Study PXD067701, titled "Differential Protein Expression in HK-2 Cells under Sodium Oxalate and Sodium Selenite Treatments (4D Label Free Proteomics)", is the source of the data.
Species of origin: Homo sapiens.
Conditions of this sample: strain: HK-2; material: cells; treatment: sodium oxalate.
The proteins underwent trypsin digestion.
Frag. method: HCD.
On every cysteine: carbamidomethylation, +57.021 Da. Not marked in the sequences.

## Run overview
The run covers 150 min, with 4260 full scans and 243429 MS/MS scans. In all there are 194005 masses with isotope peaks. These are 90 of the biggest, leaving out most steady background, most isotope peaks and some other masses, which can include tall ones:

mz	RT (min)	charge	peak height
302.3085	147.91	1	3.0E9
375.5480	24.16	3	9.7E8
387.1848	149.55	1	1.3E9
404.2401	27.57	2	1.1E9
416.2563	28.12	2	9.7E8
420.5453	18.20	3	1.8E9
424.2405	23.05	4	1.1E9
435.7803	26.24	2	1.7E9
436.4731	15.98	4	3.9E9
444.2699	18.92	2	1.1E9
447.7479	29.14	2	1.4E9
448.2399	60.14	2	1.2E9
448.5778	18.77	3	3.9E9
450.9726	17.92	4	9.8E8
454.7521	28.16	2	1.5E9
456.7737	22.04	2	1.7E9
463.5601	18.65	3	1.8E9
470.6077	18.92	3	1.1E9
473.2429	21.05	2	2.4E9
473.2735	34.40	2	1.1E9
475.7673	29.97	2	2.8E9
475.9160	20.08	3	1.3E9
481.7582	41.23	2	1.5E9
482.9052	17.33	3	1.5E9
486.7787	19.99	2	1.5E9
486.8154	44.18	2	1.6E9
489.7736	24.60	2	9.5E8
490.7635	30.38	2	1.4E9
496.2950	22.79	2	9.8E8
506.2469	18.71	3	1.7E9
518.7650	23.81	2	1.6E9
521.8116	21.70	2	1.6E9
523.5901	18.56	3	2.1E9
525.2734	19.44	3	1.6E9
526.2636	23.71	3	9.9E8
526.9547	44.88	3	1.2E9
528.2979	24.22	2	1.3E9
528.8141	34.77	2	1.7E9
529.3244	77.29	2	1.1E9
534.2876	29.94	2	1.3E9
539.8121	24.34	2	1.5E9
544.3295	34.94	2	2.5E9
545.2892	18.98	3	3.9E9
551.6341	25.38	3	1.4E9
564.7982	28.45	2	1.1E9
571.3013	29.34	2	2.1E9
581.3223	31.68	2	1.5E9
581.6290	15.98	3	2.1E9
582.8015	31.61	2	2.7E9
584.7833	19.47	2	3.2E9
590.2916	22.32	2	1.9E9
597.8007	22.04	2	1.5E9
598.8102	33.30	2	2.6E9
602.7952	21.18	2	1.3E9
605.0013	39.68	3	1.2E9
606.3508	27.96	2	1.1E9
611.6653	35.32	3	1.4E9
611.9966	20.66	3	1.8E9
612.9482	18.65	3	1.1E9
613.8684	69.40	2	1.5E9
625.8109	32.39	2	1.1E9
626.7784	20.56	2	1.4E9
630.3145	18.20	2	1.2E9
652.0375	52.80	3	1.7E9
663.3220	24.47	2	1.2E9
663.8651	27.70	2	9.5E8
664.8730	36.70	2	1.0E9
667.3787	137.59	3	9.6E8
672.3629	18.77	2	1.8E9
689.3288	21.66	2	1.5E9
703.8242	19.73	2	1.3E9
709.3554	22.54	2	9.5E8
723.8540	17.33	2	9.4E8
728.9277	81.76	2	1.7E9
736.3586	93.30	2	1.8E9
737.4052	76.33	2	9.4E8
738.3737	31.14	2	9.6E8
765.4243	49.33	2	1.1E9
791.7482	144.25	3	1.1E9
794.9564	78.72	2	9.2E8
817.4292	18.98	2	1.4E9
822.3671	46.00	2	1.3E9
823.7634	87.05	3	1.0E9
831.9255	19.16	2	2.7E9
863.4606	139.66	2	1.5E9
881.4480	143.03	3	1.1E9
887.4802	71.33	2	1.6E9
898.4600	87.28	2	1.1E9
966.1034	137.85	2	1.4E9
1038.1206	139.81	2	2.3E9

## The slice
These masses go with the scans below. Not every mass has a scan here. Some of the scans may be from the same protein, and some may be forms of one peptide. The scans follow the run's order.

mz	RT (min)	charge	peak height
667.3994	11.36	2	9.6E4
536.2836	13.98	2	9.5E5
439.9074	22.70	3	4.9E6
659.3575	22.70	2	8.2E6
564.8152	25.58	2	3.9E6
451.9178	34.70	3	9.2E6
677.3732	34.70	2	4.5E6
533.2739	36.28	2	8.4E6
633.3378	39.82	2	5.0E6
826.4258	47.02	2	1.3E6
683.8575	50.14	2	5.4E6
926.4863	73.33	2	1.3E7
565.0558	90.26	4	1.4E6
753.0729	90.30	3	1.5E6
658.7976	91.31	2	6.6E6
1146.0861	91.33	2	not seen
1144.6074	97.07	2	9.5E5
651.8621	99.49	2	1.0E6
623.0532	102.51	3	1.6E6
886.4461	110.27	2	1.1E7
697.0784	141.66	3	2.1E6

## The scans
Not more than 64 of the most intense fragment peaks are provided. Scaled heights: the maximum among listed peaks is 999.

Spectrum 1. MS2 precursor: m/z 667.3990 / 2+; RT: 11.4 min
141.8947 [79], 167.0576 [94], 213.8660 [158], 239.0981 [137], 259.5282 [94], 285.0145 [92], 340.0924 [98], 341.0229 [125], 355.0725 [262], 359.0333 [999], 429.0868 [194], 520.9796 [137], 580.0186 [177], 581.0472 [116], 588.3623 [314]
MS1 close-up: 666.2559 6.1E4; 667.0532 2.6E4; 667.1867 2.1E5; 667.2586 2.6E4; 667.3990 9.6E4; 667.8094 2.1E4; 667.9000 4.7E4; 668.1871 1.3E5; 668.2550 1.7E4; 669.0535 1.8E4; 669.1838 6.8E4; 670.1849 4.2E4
Annotated peaks: {"y5": 588.3623}
Putative peptide: HLGVEPLVRASR (60%)
Source protein: Striated muscle preferentially expressed protein kinase (SPEG, Q15772), if the peptide is right

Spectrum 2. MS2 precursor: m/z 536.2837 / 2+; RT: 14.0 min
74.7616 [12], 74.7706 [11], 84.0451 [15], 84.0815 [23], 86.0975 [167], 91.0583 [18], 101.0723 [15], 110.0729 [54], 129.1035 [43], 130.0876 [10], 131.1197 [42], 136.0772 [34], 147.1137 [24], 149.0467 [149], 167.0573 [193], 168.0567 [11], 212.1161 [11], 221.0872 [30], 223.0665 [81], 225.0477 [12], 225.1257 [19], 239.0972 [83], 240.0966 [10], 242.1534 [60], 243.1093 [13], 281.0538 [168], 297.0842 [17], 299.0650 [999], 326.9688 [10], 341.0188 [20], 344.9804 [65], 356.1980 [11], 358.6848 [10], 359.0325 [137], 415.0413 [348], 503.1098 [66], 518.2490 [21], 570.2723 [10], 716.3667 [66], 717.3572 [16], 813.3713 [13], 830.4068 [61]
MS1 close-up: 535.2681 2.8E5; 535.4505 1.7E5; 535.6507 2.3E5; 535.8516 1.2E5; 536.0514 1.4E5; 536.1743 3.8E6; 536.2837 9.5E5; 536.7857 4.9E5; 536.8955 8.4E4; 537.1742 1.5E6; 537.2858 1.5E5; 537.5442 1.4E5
Annotated peaks: {"Q-NH3 immonium": 84.0451, "K-NH3 immonium": 84.0815, "L/I immonium": 86.0975, "Q immonium": 101.0723, "y1-H2O": 129.1035, "y1-NH3": 130.0876, "y1": 147.1137, "b2-NH3": 225.1257, "b2": 242.1534, "b3": 356.1980, "y6++": 358.6848, "y4": 518.2490, "y6": 716.3667, "y7-NH3": 813.3713, "y7": 830.4068}
Putative peptide: IQNPTDQQK (65%)
Source protein: Proliferation-associated protein 2G4 (PA2G4, Q9UQ80), if the peptide is right

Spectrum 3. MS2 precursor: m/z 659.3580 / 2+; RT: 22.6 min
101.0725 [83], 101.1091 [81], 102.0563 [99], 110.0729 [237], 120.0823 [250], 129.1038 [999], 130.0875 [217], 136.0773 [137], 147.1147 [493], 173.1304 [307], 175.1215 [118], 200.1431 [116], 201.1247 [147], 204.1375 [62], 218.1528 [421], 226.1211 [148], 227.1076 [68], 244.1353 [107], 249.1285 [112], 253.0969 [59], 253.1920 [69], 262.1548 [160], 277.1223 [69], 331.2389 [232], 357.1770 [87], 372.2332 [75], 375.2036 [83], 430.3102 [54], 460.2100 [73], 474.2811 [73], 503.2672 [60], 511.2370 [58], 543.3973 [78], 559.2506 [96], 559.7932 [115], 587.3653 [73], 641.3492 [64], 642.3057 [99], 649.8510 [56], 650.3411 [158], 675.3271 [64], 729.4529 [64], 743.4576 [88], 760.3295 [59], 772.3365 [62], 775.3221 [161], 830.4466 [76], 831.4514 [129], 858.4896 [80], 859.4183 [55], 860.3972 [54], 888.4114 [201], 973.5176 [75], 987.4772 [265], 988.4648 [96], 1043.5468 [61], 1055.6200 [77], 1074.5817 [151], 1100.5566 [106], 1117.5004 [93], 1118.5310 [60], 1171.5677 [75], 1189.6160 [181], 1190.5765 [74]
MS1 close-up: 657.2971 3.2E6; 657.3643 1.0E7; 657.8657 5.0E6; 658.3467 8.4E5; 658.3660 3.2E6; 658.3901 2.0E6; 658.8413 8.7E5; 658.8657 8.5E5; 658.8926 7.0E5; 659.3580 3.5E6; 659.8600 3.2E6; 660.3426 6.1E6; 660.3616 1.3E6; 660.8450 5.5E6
Annotated peaks: {"a1": 101.1091, "E immonium": 102.0563, "y1-H2O": 129.1038, "y1-NH3": 130.0875, "y1": 147.1147, "y2-H2O": 200.1431, "y2-NH3": 201.1247, "y2": 218.1528, "b2-H2O": 226.1211, "b2-NH3": 227.1076, "b2": 244.1353, "y3": 331.2389, "y4": 430.3102, "b4": 460.2100, "y5": 543.3973, "precursor-H2O++": 650.3411, "y7": 729.4529, "b7": 775.3221, "y8": 858.4896, "b8": 888.4114, "y9": 973.5176, "b9": 987.4772, "y10": 1074.5817, "b10": 1100.5566, "b11": 1171.5677, "y11": 1189.6160}
Putative peptide: KDTDEADLVLAK (99%)
Source protein: Chromobox protein homolog 5 (CBX5, P45973)

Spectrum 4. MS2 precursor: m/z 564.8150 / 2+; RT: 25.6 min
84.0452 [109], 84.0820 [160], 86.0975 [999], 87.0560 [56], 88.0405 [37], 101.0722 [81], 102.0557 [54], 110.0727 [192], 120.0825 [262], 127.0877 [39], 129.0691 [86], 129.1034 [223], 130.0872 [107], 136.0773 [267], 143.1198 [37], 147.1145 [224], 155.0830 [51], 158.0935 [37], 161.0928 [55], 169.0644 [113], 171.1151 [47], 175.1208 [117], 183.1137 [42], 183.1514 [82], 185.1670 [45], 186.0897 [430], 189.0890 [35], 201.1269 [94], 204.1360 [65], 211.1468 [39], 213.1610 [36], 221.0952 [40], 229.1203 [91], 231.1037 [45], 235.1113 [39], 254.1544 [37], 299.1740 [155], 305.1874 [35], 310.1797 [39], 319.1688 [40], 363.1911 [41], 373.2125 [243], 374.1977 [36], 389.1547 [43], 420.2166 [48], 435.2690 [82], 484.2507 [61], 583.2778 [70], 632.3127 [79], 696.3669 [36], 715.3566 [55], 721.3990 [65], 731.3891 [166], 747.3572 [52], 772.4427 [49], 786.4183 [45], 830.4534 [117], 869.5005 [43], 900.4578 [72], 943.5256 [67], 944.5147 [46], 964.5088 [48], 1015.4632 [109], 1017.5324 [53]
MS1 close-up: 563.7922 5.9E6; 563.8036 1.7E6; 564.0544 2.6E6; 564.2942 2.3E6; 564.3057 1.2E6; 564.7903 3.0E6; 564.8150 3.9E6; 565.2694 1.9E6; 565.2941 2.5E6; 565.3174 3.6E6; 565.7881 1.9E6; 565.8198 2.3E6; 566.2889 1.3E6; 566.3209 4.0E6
Annotated peaks: {"E-H2O immonium": 84.0452, "K-NH3 immonium": 84.0820, "L/I immonium": 86.0975, "Q immonium": 101.0722, "E immonium": 102.0557, "y1-H2O": 129.1034, "y1-NH3": 130.0872, "y1": 147.1145, "a2": 158.0935, "b2-NH3": 169.0644, "int(LV-CO)": 185.1670, "b2": 186.0897, "int(LV)": 213.1610, "b3": 299.1740, "y3": 373.2125, "y4-NH3": 484.2507, "y5": 632.3127, "y6": 731.3891, "y7": 830.4534, "b9-H2O": 964.5088}
Putative peptide: GQLVVMQPEK (99%)
Source protein: Protein disulfide-isomerase A4 (PDIA4, P13667)

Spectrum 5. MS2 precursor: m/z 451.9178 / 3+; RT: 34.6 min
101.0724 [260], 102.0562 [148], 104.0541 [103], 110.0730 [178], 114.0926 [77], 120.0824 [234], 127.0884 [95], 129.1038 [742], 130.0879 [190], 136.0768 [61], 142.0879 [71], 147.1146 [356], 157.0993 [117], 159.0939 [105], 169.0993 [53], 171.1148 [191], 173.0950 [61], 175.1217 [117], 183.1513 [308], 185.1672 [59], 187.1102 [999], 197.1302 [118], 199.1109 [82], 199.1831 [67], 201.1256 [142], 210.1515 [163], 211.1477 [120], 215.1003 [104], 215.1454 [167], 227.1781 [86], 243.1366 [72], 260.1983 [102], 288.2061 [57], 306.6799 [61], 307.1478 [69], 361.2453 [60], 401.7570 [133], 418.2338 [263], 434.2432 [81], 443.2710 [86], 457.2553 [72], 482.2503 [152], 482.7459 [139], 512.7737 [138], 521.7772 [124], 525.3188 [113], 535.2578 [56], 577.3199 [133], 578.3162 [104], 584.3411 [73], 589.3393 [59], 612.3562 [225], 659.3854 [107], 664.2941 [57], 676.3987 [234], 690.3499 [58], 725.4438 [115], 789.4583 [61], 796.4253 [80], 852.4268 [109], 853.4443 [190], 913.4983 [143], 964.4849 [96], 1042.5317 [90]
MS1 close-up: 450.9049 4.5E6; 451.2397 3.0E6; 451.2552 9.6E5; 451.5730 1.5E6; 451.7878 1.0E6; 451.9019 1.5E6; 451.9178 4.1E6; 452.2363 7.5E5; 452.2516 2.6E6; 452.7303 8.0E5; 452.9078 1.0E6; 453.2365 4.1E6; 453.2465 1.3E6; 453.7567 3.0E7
Annotated peaks: {"Q immonium": 101.0724, "E immonium": 102.0562, "M immonium": 104.0541, "H immonium": 110.0730, "y1-H2O": 129.1038, "y1-NH3": 130.0879, "y1": 147.1146, "a2": 171.1148, "b2": 199.1109, "y2": 260.1983, "y5++": 306.6799, "y11+++": 418.2338, "y8++": 457.2553, "y9-H2O++": 512.7737, "y9++": 521.7772, "y4": 525.3188, "y10++": 578.3162, "y5": 612.3562, "y6": 725.4438, "y8": 913.4983, "y9": 1042.5317}
Putative peptide: TPIEGMLSHQLK (99%)
Source protein: Proliferation-associated protein 2G4 (PA2G4, Q9UQ80)

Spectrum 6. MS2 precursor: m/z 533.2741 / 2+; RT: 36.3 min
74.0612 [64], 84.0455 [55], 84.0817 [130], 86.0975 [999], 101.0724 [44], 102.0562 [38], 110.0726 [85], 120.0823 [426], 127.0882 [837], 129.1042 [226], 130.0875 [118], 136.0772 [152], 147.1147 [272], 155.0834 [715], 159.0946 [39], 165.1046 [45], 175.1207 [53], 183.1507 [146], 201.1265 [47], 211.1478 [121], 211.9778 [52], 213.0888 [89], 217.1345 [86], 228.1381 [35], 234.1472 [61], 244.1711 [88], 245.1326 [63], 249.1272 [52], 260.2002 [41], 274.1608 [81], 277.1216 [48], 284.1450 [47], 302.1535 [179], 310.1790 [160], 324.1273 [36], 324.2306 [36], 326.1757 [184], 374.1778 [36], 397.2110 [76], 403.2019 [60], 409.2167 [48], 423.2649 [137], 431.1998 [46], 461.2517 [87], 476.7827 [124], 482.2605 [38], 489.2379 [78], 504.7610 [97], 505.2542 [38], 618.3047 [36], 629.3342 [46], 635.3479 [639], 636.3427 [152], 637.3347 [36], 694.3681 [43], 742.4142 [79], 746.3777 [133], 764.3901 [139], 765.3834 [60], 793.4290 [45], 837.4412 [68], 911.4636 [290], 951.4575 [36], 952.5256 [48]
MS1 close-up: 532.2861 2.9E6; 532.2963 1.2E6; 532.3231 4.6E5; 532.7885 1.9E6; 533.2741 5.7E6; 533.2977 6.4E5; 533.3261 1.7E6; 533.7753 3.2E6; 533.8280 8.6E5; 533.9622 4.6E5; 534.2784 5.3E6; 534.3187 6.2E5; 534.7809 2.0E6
Annotated peaks: {"E-H2O immonium": 84.0455, "K-NH3 immonium": 84.0817, "L/I immonium": 86.0975, "E immonium": 102.0562, "F immonium": 120.0823, "a2": 127.0882, "y1-H2O": 129.1042, "y1-NH3": 130.0875, "Y immonium": 136.0772, "y1": 147.1147, "b2": 155.0834, "int(PD)": 213.0888, "int(PF-CO)": 217.1345, "int(PF)": 245.1326, "int(FE-CO)": 249.1272, "a3": 274.1608, "int(FE)": 277.1216, "b3-H2O": 284.1450, "b3": 302.1535, "y2": 310.1790, "int(PDL)": 326.1757, "int(PFE)": 374.1778, "a4": 403.2019, "y3": 423.2649, "b4": 431.1998, "int(PDLY)": 489.2379, "y8++": 504.7610, "y5": 635.3479, "y6-H2O": 746.3777, "y6": 764.3901, "y7": 911.4636}
Putative peptide: GPFEPDLYK (99%)
Source protein: Proliferation-associated protein 2G4 (PA2G4, Q9UQ80)

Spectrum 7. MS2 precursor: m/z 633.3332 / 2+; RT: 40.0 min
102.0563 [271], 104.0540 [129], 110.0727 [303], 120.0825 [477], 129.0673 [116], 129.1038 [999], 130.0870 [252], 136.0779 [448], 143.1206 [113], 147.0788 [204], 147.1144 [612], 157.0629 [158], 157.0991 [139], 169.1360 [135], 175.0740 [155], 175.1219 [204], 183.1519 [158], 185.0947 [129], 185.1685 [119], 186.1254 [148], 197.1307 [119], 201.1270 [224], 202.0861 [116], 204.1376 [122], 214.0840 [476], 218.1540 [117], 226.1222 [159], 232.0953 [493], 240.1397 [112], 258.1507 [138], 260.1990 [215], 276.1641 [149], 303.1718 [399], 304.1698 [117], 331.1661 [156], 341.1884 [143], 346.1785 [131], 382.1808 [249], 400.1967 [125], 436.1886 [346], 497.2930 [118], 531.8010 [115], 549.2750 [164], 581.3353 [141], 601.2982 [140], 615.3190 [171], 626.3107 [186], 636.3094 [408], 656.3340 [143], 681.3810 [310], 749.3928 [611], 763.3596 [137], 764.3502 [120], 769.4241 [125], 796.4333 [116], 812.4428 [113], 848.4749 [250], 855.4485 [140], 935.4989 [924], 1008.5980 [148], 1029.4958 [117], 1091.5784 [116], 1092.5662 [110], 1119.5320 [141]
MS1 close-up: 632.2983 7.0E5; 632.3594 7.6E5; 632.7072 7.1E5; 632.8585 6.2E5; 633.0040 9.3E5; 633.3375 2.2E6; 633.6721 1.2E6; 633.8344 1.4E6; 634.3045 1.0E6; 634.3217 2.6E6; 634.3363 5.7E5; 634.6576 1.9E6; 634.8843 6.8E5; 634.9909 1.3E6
Annotated peaks: {"E immonium": 102.0563, "y1-H2O": 129.1038, "y1-NH3": 130.0870, "a2": 147.0788, "y1": 147.1144, "b2-H2O": 157.0629, "b2": 175.0740, "b3-H2O": 214.0840, "b3": 232.0953, "y2-H2O": 258.1507, "a4": 303.1718, "b4": 331.1661, "y3": 436.1886, "y4": 549.2750, "y5": 636.3094, "y6": 749.3928, "y7": 848.4749, "y8": 935.4989, "y10": 1091.5784, "b11": 1119.5320}
Putative peptide: SSGVSVLSLCEK (99%)
Source protein: Proliferation-associated protein 2G4 (PA2G4, Q9UQ80)

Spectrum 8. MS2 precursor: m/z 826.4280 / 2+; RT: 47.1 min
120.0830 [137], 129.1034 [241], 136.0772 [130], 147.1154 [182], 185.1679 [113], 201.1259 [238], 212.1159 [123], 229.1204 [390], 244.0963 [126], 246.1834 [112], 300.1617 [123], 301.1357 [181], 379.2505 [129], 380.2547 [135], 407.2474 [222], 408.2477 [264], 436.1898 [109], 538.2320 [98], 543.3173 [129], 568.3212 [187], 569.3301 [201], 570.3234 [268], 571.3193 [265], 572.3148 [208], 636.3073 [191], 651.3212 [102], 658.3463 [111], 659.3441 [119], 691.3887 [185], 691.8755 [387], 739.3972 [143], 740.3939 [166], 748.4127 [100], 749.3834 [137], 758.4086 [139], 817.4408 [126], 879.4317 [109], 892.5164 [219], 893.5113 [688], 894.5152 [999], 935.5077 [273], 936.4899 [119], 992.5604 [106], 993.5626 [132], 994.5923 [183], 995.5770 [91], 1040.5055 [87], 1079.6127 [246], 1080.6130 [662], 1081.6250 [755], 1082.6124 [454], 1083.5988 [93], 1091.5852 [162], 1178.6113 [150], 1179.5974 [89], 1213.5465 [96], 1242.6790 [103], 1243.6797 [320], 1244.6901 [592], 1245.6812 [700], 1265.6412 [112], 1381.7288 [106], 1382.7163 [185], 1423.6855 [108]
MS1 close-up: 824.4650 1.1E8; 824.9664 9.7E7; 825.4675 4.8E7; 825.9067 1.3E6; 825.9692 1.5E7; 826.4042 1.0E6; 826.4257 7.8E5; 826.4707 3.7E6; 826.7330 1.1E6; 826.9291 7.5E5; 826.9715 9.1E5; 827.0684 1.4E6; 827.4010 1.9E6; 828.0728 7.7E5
Compared with scan 7, the neutral mass is about 386.19 Da heavier. Shared peaks include scan 7's y1, y3, y5, y6, y8 and y10.
Annotated peaks: {"y1-H2O": 129.1034, "y1": 147.1154, "a2": 201.1259, "b2": 229.1204, "b3": 300.1617, "y3": 436.1898, "y5": 636.3073, "y6": 749.3834, "y8": 935.5077, "y10": 1091.5852, "y11": 1178.6113, "y12": 1265.6412, "y14": 1423.6855}
Putative peptide: VEASSSGVSVLSLCEK (90%)
Source protein: Proliferation-associated protein 2G4 (PA2G4, Q9UQ80)

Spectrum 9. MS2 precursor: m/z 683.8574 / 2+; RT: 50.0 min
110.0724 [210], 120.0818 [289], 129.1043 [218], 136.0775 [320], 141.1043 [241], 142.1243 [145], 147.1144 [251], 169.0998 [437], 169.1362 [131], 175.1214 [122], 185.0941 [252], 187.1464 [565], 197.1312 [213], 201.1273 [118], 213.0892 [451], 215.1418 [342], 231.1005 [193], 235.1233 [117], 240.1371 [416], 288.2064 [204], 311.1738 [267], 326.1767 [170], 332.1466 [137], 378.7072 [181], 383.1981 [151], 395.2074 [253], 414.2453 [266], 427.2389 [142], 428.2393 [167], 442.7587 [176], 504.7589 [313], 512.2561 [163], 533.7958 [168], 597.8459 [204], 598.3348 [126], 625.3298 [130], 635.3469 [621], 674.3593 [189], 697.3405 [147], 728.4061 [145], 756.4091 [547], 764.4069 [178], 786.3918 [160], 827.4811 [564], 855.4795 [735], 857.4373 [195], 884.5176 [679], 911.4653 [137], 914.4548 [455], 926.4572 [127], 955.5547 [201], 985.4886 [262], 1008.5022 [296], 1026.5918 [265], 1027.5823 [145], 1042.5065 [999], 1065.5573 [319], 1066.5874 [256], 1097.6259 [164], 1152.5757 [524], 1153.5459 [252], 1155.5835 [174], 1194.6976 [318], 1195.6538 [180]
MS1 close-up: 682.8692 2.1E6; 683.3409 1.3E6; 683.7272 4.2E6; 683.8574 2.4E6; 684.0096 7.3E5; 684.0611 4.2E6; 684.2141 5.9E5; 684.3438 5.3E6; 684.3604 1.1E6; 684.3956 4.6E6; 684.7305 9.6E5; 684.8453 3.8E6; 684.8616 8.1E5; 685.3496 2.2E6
Against scan 6, this peptide measures about 301.17 Da heavier. Shared peaks include that scan's y1, y5, y7 and y8++. Moved by the same mass: scan 6's y6 to 1065.5573 (y9 here).
Annotated peaks: {"F immonium": 120.0818, "y1-H2O": 129.1043, "Y immonium": 136.0775, "y1": 147.1144, "a2": 187.1464, "b2-H2O": 197.1312, "b2": 215.1418, "int(PDL)": 326.1767, "y8++": 504.7589, "y5": 635.3469, "y7": 911.4653, "y8": 1008.5022, "y9": 1065.5573, "y10": 1152.5757}
Putative peptide: ITSGPFEPDLYK (90%)
Source protein: Proliferation-associated protein 2G4 (PA2G4, Q9UQ80)
Likely co-fragmented peptide: KREEAAAVPAAAPDDLALLK, charge 3, m/z 683.73; its peaks: b7 756.4091, b8 855.4795, y8 884.5176, y9 955.5547, y10 1026.5918, y11 1097.6259

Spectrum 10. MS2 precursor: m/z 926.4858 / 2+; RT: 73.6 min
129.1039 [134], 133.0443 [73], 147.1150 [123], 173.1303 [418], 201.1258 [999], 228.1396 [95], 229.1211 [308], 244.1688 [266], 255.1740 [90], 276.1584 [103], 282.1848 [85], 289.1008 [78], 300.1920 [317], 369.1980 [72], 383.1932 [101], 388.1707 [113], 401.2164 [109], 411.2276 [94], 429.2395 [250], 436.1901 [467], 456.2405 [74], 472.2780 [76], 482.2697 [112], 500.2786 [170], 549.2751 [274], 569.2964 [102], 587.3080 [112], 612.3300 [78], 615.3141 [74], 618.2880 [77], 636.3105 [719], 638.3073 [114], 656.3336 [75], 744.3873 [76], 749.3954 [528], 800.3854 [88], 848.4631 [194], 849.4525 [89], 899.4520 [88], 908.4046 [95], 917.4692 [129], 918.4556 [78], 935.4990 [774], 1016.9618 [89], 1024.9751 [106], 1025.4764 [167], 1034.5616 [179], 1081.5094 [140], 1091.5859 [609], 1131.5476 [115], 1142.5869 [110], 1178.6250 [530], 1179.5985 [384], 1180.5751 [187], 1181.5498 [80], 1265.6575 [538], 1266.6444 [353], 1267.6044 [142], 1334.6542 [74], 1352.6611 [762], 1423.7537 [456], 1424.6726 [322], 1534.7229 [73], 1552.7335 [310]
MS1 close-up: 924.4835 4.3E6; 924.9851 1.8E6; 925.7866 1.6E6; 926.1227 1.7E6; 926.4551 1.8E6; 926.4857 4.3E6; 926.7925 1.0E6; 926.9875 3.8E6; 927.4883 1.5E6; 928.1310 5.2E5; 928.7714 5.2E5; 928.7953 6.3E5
Against scan 8, this peptide measures about 200.12 Da heavier. The peaks in common include scan 8's y1, y3, y5, y6, y8, y10, y11 and y12. Shifted by that mass: scan 8's b2 to 429.2395 (b4 here), b3 to 500.2786 (b5 here).
Annotated peaks: {"y1-H2O": 129.1039, "C(cam) immonium": 133.0443, "y1": 147.1150, "a2": 173.1303, "b2": 201.1258, "int(VE)": 229.1211, "y2": 276.1584, "b3-H2O": 282.1848, "b3": 300.1920, "b4-H2O": 411.2276, "b4": 429.2395, "y3": 436.1901, "b5-H2O": 482.2697, "b5": 500.2786, "y4": 549.2751, "b6-H2O": 569.2964, "b6": 587.3080, "y5": 636.3105, "b7-H2O": 656.3336, "y6": 749.3954, "b9-H2O": 800.3854, "y7": 848.4631, "b10-H2O": 899.4520, "b10": 917.4692, "y8": 935.4990, "y9": 1034.5616, "y10": 1091.5859, "y11": 1178.6250, "y12": 1265.6575}
Putative peptide: SLVEASSSGVSVLSLCEK (99%)
Source protein: Proliferation-associated protein 2G4 (PA2G4, Q9UQ80)

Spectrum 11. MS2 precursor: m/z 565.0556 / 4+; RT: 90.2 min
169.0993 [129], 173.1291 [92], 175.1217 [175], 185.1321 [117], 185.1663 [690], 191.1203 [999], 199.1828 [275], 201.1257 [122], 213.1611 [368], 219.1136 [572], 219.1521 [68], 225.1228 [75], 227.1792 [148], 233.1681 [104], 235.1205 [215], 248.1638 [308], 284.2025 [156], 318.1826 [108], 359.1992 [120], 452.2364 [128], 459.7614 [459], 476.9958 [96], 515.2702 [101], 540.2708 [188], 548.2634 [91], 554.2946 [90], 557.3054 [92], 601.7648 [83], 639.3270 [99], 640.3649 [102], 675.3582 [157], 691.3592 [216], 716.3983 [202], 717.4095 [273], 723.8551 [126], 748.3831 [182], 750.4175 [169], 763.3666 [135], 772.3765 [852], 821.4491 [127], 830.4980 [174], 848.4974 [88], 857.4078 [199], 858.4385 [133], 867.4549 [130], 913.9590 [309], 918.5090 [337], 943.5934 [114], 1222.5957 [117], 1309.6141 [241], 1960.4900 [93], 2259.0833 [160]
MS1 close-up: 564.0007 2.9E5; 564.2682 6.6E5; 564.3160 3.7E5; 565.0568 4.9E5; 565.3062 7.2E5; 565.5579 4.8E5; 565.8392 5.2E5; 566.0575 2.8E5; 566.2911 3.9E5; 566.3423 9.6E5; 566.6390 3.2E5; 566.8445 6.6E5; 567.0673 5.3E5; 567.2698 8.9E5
Annotated peaks: {"int(VI-CO)": 185.1663, "a2": 191.1203, "int(VI)": 213.1611, "b2": 219.1136, "int(PH)": 235.1205, "y2": 248.1638, "b3": 318.1826, "y3-H2O": 359.1992, "y4": 540.2708, "y5": 639.3270, "y13-H2O++": 763.3666, "y13++": 772.3765, "y15++": 857.4078, "y7": 867.4549, "y16++": 913.9590, "y10": 1222.5957, "y11": 1309.6141}
Putative peptide: AFVILGIPHSHSMLDVYETK (99%)
Source protein: FAST kinase domain-containing protein 5, mitochondrial (FASTKD5, Q7L8L6)

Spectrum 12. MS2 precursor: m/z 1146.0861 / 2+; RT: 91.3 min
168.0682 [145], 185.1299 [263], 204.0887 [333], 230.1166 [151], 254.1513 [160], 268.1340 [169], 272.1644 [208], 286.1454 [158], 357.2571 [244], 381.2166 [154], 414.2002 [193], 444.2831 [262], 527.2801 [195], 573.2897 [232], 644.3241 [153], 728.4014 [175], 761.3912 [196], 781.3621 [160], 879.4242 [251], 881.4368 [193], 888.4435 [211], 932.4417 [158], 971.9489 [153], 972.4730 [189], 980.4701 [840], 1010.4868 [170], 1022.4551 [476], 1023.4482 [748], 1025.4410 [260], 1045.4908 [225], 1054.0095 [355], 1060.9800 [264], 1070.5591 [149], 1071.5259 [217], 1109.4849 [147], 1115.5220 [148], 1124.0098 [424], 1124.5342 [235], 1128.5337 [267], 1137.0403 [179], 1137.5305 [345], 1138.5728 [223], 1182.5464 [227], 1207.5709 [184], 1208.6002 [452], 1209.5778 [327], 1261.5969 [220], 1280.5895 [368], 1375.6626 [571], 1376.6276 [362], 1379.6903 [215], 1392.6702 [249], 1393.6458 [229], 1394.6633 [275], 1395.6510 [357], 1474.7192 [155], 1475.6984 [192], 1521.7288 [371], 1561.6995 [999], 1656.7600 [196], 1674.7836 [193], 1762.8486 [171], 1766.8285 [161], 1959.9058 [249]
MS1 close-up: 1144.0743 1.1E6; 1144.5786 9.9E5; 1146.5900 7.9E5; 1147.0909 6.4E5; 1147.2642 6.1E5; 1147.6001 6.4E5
Annotated peaks: {"b2": 185.1299, "y4": 444.2831, "y6": 728.4014, "y13++": 781.3621, "y15++": 881.4368, "y7": 888.4435, "y17-NH3++": 971.9489, "y17++": 980.4701, "y18-NH3++": 1045.4908, "y18++": 1054.0095, "y10": 1261.5969, "y12": 1474.7192, "y13": 1561.6995, "y14": 1674.7836, "y17": 1959.9058}
Putative peptide: IAFPTSISVNNCVCHFSPLK (99%)
Source protein: Proliferation-associated protein 2G4 (PA2G4, Q9UQ80)

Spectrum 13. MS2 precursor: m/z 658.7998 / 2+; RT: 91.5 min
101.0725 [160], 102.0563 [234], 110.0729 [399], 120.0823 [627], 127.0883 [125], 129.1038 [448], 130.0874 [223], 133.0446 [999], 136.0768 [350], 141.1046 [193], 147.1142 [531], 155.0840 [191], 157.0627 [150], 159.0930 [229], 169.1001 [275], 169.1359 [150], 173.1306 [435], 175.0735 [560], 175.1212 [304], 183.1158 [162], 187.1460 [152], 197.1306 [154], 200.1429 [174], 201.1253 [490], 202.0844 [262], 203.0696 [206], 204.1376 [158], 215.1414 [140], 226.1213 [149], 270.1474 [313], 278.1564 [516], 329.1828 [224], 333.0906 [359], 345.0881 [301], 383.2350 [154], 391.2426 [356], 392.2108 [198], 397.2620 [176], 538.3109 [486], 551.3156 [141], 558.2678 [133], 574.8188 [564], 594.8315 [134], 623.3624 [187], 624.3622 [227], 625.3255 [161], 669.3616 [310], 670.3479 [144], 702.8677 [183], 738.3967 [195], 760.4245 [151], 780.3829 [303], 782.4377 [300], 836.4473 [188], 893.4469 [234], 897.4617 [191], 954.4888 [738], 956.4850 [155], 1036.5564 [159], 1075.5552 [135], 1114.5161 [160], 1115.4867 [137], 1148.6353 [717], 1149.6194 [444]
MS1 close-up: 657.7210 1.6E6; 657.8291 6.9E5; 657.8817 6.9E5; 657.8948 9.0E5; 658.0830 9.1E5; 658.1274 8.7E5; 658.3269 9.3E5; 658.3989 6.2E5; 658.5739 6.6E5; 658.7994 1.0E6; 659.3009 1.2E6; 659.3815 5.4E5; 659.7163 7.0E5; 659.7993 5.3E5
Annotated peaks: {"F immonium": 120.0823, "y1-H2O": 129.1038, "y1-NH3": 130.0874, "C(cam) immonium": 133.0446, "y1": 147.1142, "a2": 175.0735, "b2": 203.0696, "y2": 278.1564, "int(CGD)": 333.0906, "b3-H2O": 345.0881, "y3": 391.2426, "y4": 538.3109, "y6": 782.4377, "y7": 897.4617, "y8": 954.4888, "y9": 1114.5161}
Putative peptide: DSCGDLMFLMK (99%)
Source protein: Chromobox protein homolog 5 (CBX5, P45973)

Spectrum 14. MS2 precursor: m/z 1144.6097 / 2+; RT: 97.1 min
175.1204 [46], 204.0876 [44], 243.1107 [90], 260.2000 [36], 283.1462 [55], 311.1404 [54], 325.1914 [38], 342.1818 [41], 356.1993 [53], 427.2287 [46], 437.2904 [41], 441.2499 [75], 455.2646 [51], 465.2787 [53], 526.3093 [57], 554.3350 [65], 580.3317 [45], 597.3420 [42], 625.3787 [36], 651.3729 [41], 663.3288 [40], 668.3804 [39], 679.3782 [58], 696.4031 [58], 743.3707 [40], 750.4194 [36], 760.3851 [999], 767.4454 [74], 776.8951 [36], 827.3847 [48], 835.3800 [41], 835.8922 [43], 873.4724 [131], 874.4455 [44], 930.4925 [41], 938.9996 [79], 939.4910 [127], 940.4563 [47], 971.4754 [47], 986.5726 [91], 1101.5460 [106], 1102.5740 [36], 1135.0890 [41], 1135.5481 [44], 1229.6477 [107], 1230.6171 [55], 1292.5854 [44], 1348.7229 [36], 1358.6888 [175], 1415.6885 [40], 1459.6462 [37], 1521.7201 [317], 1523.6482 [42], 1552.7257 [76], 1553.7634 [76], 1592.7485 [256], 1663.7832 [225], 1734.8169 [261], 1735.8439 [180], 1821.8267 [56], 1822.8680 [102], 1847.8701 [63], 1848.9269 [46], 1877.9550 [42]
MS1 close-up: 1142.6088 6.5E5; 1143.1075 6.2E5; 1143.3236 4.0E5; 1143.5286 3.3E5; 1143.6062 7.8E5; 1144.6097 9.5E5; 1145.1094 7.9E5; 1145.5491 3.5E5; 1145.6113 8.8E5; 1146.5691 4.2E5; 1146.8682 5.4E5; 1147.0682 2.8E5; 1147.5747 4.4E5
Annotated peaks: {"y1": 175.1204, "int(NQ)": 243.1107, "int(LPGG)": 325.1914, "int(VNQ)": 342.1818, "b4": 441.2499, "int(VNQL)": 455.2646, "b5": 554.3350, "b6": 625.3787, "y6": 663.3288, "b7-NH3": 679.3782, "b7": 696.4031, "b8-NH3": 750.4194, "y7": 760.3851, "b8": 767.4454, "y8": 873.4724, "b9": 930.4925, "y11": 1229.6477, "y12": 1358.6888, "b13": 1415.6885, "y13": 1521.7201, "y14": 1592.7485, "y15": 1663.7832, "y16": 1734.8169}
Putative peptide: VVNQLAAAYEQDLLPGGCTLR (99%)
Source protein: Mitochondrial disaggregase (CLPB, Q9H078)

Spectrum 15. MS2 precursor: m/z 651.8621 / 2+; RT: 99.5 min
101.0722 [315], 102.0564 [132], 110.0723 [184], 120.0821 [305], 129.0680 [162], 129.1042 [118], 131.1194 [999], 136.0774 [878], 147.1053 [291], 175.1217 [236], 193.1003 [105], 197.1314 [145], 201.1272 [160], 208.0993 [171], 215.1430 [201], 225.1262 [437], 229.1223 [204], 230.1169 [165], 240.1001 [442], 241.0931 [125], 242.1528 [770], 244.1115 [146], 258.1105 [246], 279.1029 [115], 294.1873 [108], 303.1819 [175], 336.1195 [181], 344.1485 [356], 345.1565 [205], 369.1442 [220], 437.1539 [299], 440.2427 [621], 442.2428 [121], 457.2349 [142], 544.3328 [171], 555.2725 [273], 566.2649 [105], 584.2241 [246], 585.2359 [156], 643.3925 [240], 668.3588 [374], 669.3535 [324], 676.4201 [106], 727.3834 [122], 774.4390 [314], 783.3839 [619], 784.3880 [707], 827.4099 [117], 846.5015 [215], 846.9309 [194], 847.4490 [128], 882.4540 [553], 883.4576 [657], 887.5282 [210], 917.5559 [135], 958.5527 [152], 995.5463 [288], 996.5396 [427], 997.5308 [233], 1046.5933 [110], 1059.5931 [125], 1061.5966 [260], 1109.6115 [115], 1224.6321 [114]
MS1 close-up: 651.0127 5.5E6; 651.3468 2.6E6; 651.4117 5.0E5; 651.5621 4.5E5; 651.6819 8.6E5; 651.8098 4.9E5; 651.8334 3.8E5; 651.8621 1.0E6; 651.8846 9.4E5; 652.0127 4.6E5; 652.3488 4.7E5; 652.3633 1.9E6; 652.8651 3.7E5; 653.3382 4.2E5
Annotated peaks: {"y1": 175.1217, "b2": 244.1115, "b3": 345.1565, "y5": 544.3328, "y6": 643.3925, "y7": 774.4390, "b9-H2O": 883.4576, "y8": 887.5282, "y9": 958.5527, "b10-H2O": 996.5396, "y10": 1059.5931}
Putative peptide: GWTALMVAAINR (99%)
Source protein: Mitochondrial disaggregase (CLPB, Q9H078)

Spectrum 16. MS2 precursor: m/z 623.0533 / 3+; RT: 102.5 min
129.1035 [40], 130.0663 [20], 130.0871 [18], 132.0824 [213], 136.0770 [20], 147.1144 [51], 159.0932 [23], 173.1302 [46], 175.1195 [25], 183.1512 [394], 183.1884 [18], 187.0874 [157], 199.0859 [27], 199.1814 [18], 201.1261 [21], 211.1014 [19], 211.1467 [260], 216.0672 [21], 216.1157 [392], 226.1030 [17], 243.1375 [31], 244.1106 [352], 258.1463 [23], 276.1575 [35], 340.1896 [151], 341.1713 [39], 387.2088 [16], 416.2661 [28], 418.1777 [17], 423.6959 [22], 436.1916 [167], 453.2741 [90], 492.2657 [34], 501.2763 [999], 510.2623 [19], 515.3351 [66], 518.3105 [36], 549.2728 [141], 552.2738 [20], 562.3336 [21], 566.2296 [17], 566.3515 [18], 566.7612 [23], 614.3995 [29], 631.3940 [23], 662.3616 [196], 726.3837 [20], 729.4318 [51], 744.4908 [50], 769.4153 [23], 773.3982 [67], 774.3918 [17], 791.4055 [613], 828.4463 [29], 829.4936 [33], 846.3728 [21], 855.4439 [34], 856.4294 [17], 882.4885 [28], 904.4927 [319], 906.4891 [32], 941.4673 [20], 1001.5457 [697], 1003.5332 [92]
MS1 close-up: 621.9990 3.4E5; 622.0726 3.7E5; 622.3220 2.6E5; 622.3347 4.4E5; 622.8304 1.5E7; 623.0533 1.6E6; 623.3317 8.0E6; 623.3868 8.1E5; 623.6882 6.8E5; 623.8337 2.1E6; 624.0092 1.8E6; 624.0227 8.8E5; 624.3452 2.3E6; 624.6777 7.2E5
Annotated peaks: {"y1": 175.1195, "a2": 199.1814, "y4": 416.2661, "y5": 515.3351, "y11++": 562.3336, "y6": 614.3995, "b6": 631.3940, "y7": 729.4318, "b7": 744.4908}
Putative peptide: LIPHAVLPPTVDVVALGR (90%)
Source protein: NHS-like protein 3 (NHSL3, Q9P206)
Likely co-fragmented peptide: GWPLELICEK, charge 2, m/z 622.83; its peaks: y1 147.1144, b2 244.1106, y2 276.1575, y3 436.1916, y4 549.2728, y5 662.3616, y6 791.4055, y7 904.4927, y8 1001.5457

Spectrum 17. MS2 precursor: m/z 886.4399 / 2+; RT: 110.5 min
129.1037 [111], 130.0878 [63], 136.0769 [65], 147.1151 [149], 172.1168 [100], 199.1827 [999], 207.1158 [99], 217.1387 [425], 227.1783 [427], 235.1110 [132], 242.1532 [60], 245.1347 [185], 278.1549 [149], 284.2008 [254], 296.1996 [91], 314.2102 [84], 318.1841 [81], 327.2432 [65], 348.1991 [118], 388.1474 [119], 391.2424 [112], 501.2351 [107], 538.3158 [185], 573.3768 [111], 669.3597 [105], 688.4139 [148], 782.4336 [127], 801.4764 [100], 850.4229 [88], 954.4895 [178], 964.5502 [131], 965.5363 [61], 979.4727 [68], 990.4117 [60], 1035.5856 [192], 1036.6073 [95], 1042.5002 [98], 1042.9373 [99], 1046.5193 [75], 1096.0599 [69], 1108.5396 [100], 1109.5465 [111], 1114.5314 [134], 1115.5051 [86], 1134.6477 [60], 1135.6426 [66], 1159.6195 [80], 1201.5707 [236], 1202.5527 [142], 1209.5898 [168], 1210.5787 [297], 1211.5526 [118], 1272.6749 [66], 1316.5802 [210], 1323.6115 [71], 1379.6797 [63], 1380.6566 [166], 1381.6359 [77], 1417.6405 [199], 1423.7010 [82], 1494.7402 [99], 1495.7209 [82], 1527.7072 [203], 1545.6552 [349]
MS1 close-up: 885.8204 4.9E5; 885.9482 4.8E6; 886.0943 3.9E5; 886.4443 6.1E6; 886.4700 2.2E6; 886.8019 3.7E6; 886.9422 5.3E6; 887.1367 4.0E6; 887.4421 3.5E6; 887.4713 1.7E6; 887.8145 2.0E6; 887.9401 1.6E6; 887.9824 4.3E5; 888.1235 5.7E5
Compared with scan 13, this peptide measures about 455.28 Da heavier. The peaks in common include that scan's y1, y2, y3, y4, y6, y8 and y9.
Annotated peaks: {"y1-H2O": 129.1037, "y1-NH3": 130.0878, "y1": 147.1151, "a2": 199.1827, "b2": 227.1783, "int(IGA)": 242.1532, "y2": 278.1549, "b3": 284.2008, "y3": 391.2424, "y4": 538.3158, "y5": 669.3597, "y6": 782.4336, "y8": 954.4895, "b10": 990.4117, "y9": 1114.5314, "y10": 1201.5707, "y11": 1316.5802, "b13": 1381.6359, "y12": 1417.6405, "b14": 1494.7402, "y14-H2O": 1527.7072, "y14": 1545.6552}
Putative peptide: IIGATDSCGDLMFLMK (99%)
Source protein: Chromobox protein homolog 5 (CBX5, P45973)

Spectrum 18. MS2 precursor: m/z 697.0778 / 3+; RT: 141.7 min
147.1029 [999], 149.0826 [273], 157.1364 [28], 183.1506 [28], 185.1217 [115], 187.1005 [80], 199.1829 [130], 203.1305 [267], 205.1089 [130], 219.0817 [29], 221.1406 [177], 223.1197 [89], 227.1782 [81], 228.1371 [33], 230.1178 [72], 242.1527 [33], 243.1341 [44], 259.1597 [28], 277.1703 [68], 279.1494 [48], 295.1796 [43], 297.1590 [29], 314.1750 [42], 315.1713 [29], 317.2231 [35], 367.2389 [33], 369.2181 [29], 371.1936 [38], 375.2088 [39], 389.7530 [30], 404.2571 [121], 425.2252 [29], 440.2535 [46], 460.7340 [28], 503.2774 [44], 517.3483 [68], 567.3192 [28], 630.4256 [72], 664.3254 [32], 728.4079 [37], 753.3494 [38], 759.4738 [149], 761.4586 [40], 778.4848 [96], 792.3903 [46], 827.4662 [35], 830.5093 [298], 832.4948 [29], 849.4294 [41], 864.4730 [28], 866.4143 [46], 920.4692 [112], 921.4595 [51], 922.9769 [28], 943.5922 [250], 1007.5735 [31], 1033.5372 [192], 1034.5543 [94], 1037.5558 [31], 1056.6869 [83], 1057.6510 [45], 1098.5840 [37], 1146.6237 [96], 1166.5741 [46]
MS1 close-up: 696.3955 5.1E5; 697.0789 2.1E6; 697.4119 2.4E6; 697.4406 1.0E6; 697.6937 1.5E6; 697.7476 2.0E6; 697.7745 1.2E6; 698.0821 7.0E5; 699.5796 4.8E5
Annotated peaks: {"int(GAL)": 242.1527, "int(KGE-H2O)": 297.1590, "int(LAE)": 314.1750, "int(KGE)": 315.1713, "y3": 317.2231, "y4": 404.2571, "b9++": 460.7340, "y5": 517.3483, "y6": 630.4256, "b6": 664.3254, "y7": 759.4738, "b7": 792.3903, "y8": 830.5093, "b8": 849.4294, "b9": 920.4692, "y9": 943.5922, "b10": 1033.5372, "y10": 1056.6869, "b11": 1146.6237}
Putative peptide: YKGESVQGALILAELLSAVK (99%)
Source protein: Transmembrane protein 87A (TMEM87A, Q8NBN3)

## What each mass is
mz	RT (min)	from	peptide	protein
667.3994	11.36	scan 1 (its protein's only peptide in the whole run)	HLGVEPLVRASR (uncertain)	SPEG, if the peptide is right (rests on one peptide)
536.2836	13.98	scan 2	IQNPTDQQK (uncertain)	PA2G4, if the peptide is right
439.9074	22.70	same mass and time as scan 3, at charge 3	KDTDEADLVLAK	CBX5
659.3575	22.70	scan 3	KDTDEADLVLAK	CBX5
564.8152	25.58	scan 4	GQLVVMQPEK	PDIA4
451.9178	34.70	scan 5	TPIEGMLSHQLK	PA2G4
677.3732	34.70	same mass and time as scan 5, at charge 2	TPIEGMLSHQLK	PA2G4
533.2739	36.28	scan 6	GPFEPDLYK	PA2G4
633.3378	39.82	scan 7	SSGVSVLSLCEK	PA2G4
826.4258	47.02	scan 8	VEASSSGVSVLSLCEK	PA2G4
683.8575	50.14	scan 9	ITSGPFEPDLYK	PA2G4
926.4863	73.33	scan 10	SLVEASSSGVSVLSLCEK	PA2G4
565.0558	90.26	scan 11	AFVILGIPHSHSMLDVYETK	FASTKD5
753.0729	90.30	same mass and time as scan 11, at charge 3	AFVILGIPHSHSMLDVYETK	FASTKD5
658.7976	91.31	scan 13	DSCGDLMFLMK	CBX5
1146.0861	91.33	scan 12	IAFPTSISVNNCVCHFSPLK	PA2G4
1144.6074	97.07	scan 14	VVNQLAAAYEQDLLPGGCTLR	CLPB
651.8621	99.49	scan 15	GWTALMVAAINR	CLPB
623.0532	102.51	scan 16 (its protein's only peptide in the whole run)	LIPHAVLPPTVDVVALGR	NHSL3 (rests on one peptide)
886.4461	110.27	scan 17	IIGATDSCGDLMFLMK	CBX5
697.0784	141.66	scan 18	YKGESVQGALILAELLSAVK	TMEM87A

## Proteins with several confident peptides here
- Scans 3, 13 and 17: 3 peptides of Chromobox protein homolog 5 (CBX5, P45973). These scans cover residues 126-141 and 143-154 of its 191 residues.
- Scans 5, 6, 7, 8, 9, 10 and 12: 7 peptides of Proliferation-associated protein 2G4 (PA2G4, Q9UQ80). These scans cover residues 34-51, 74-93, 180-191 and 333-344 of its 394 residues. Scan 2 may belong here too.
- Scans 14 and 15: 2 peptides of Mitochondrial disaggregase (CLPB, Q9H078). These scans cover residues 167-178 and 630-650 of its 707 residues.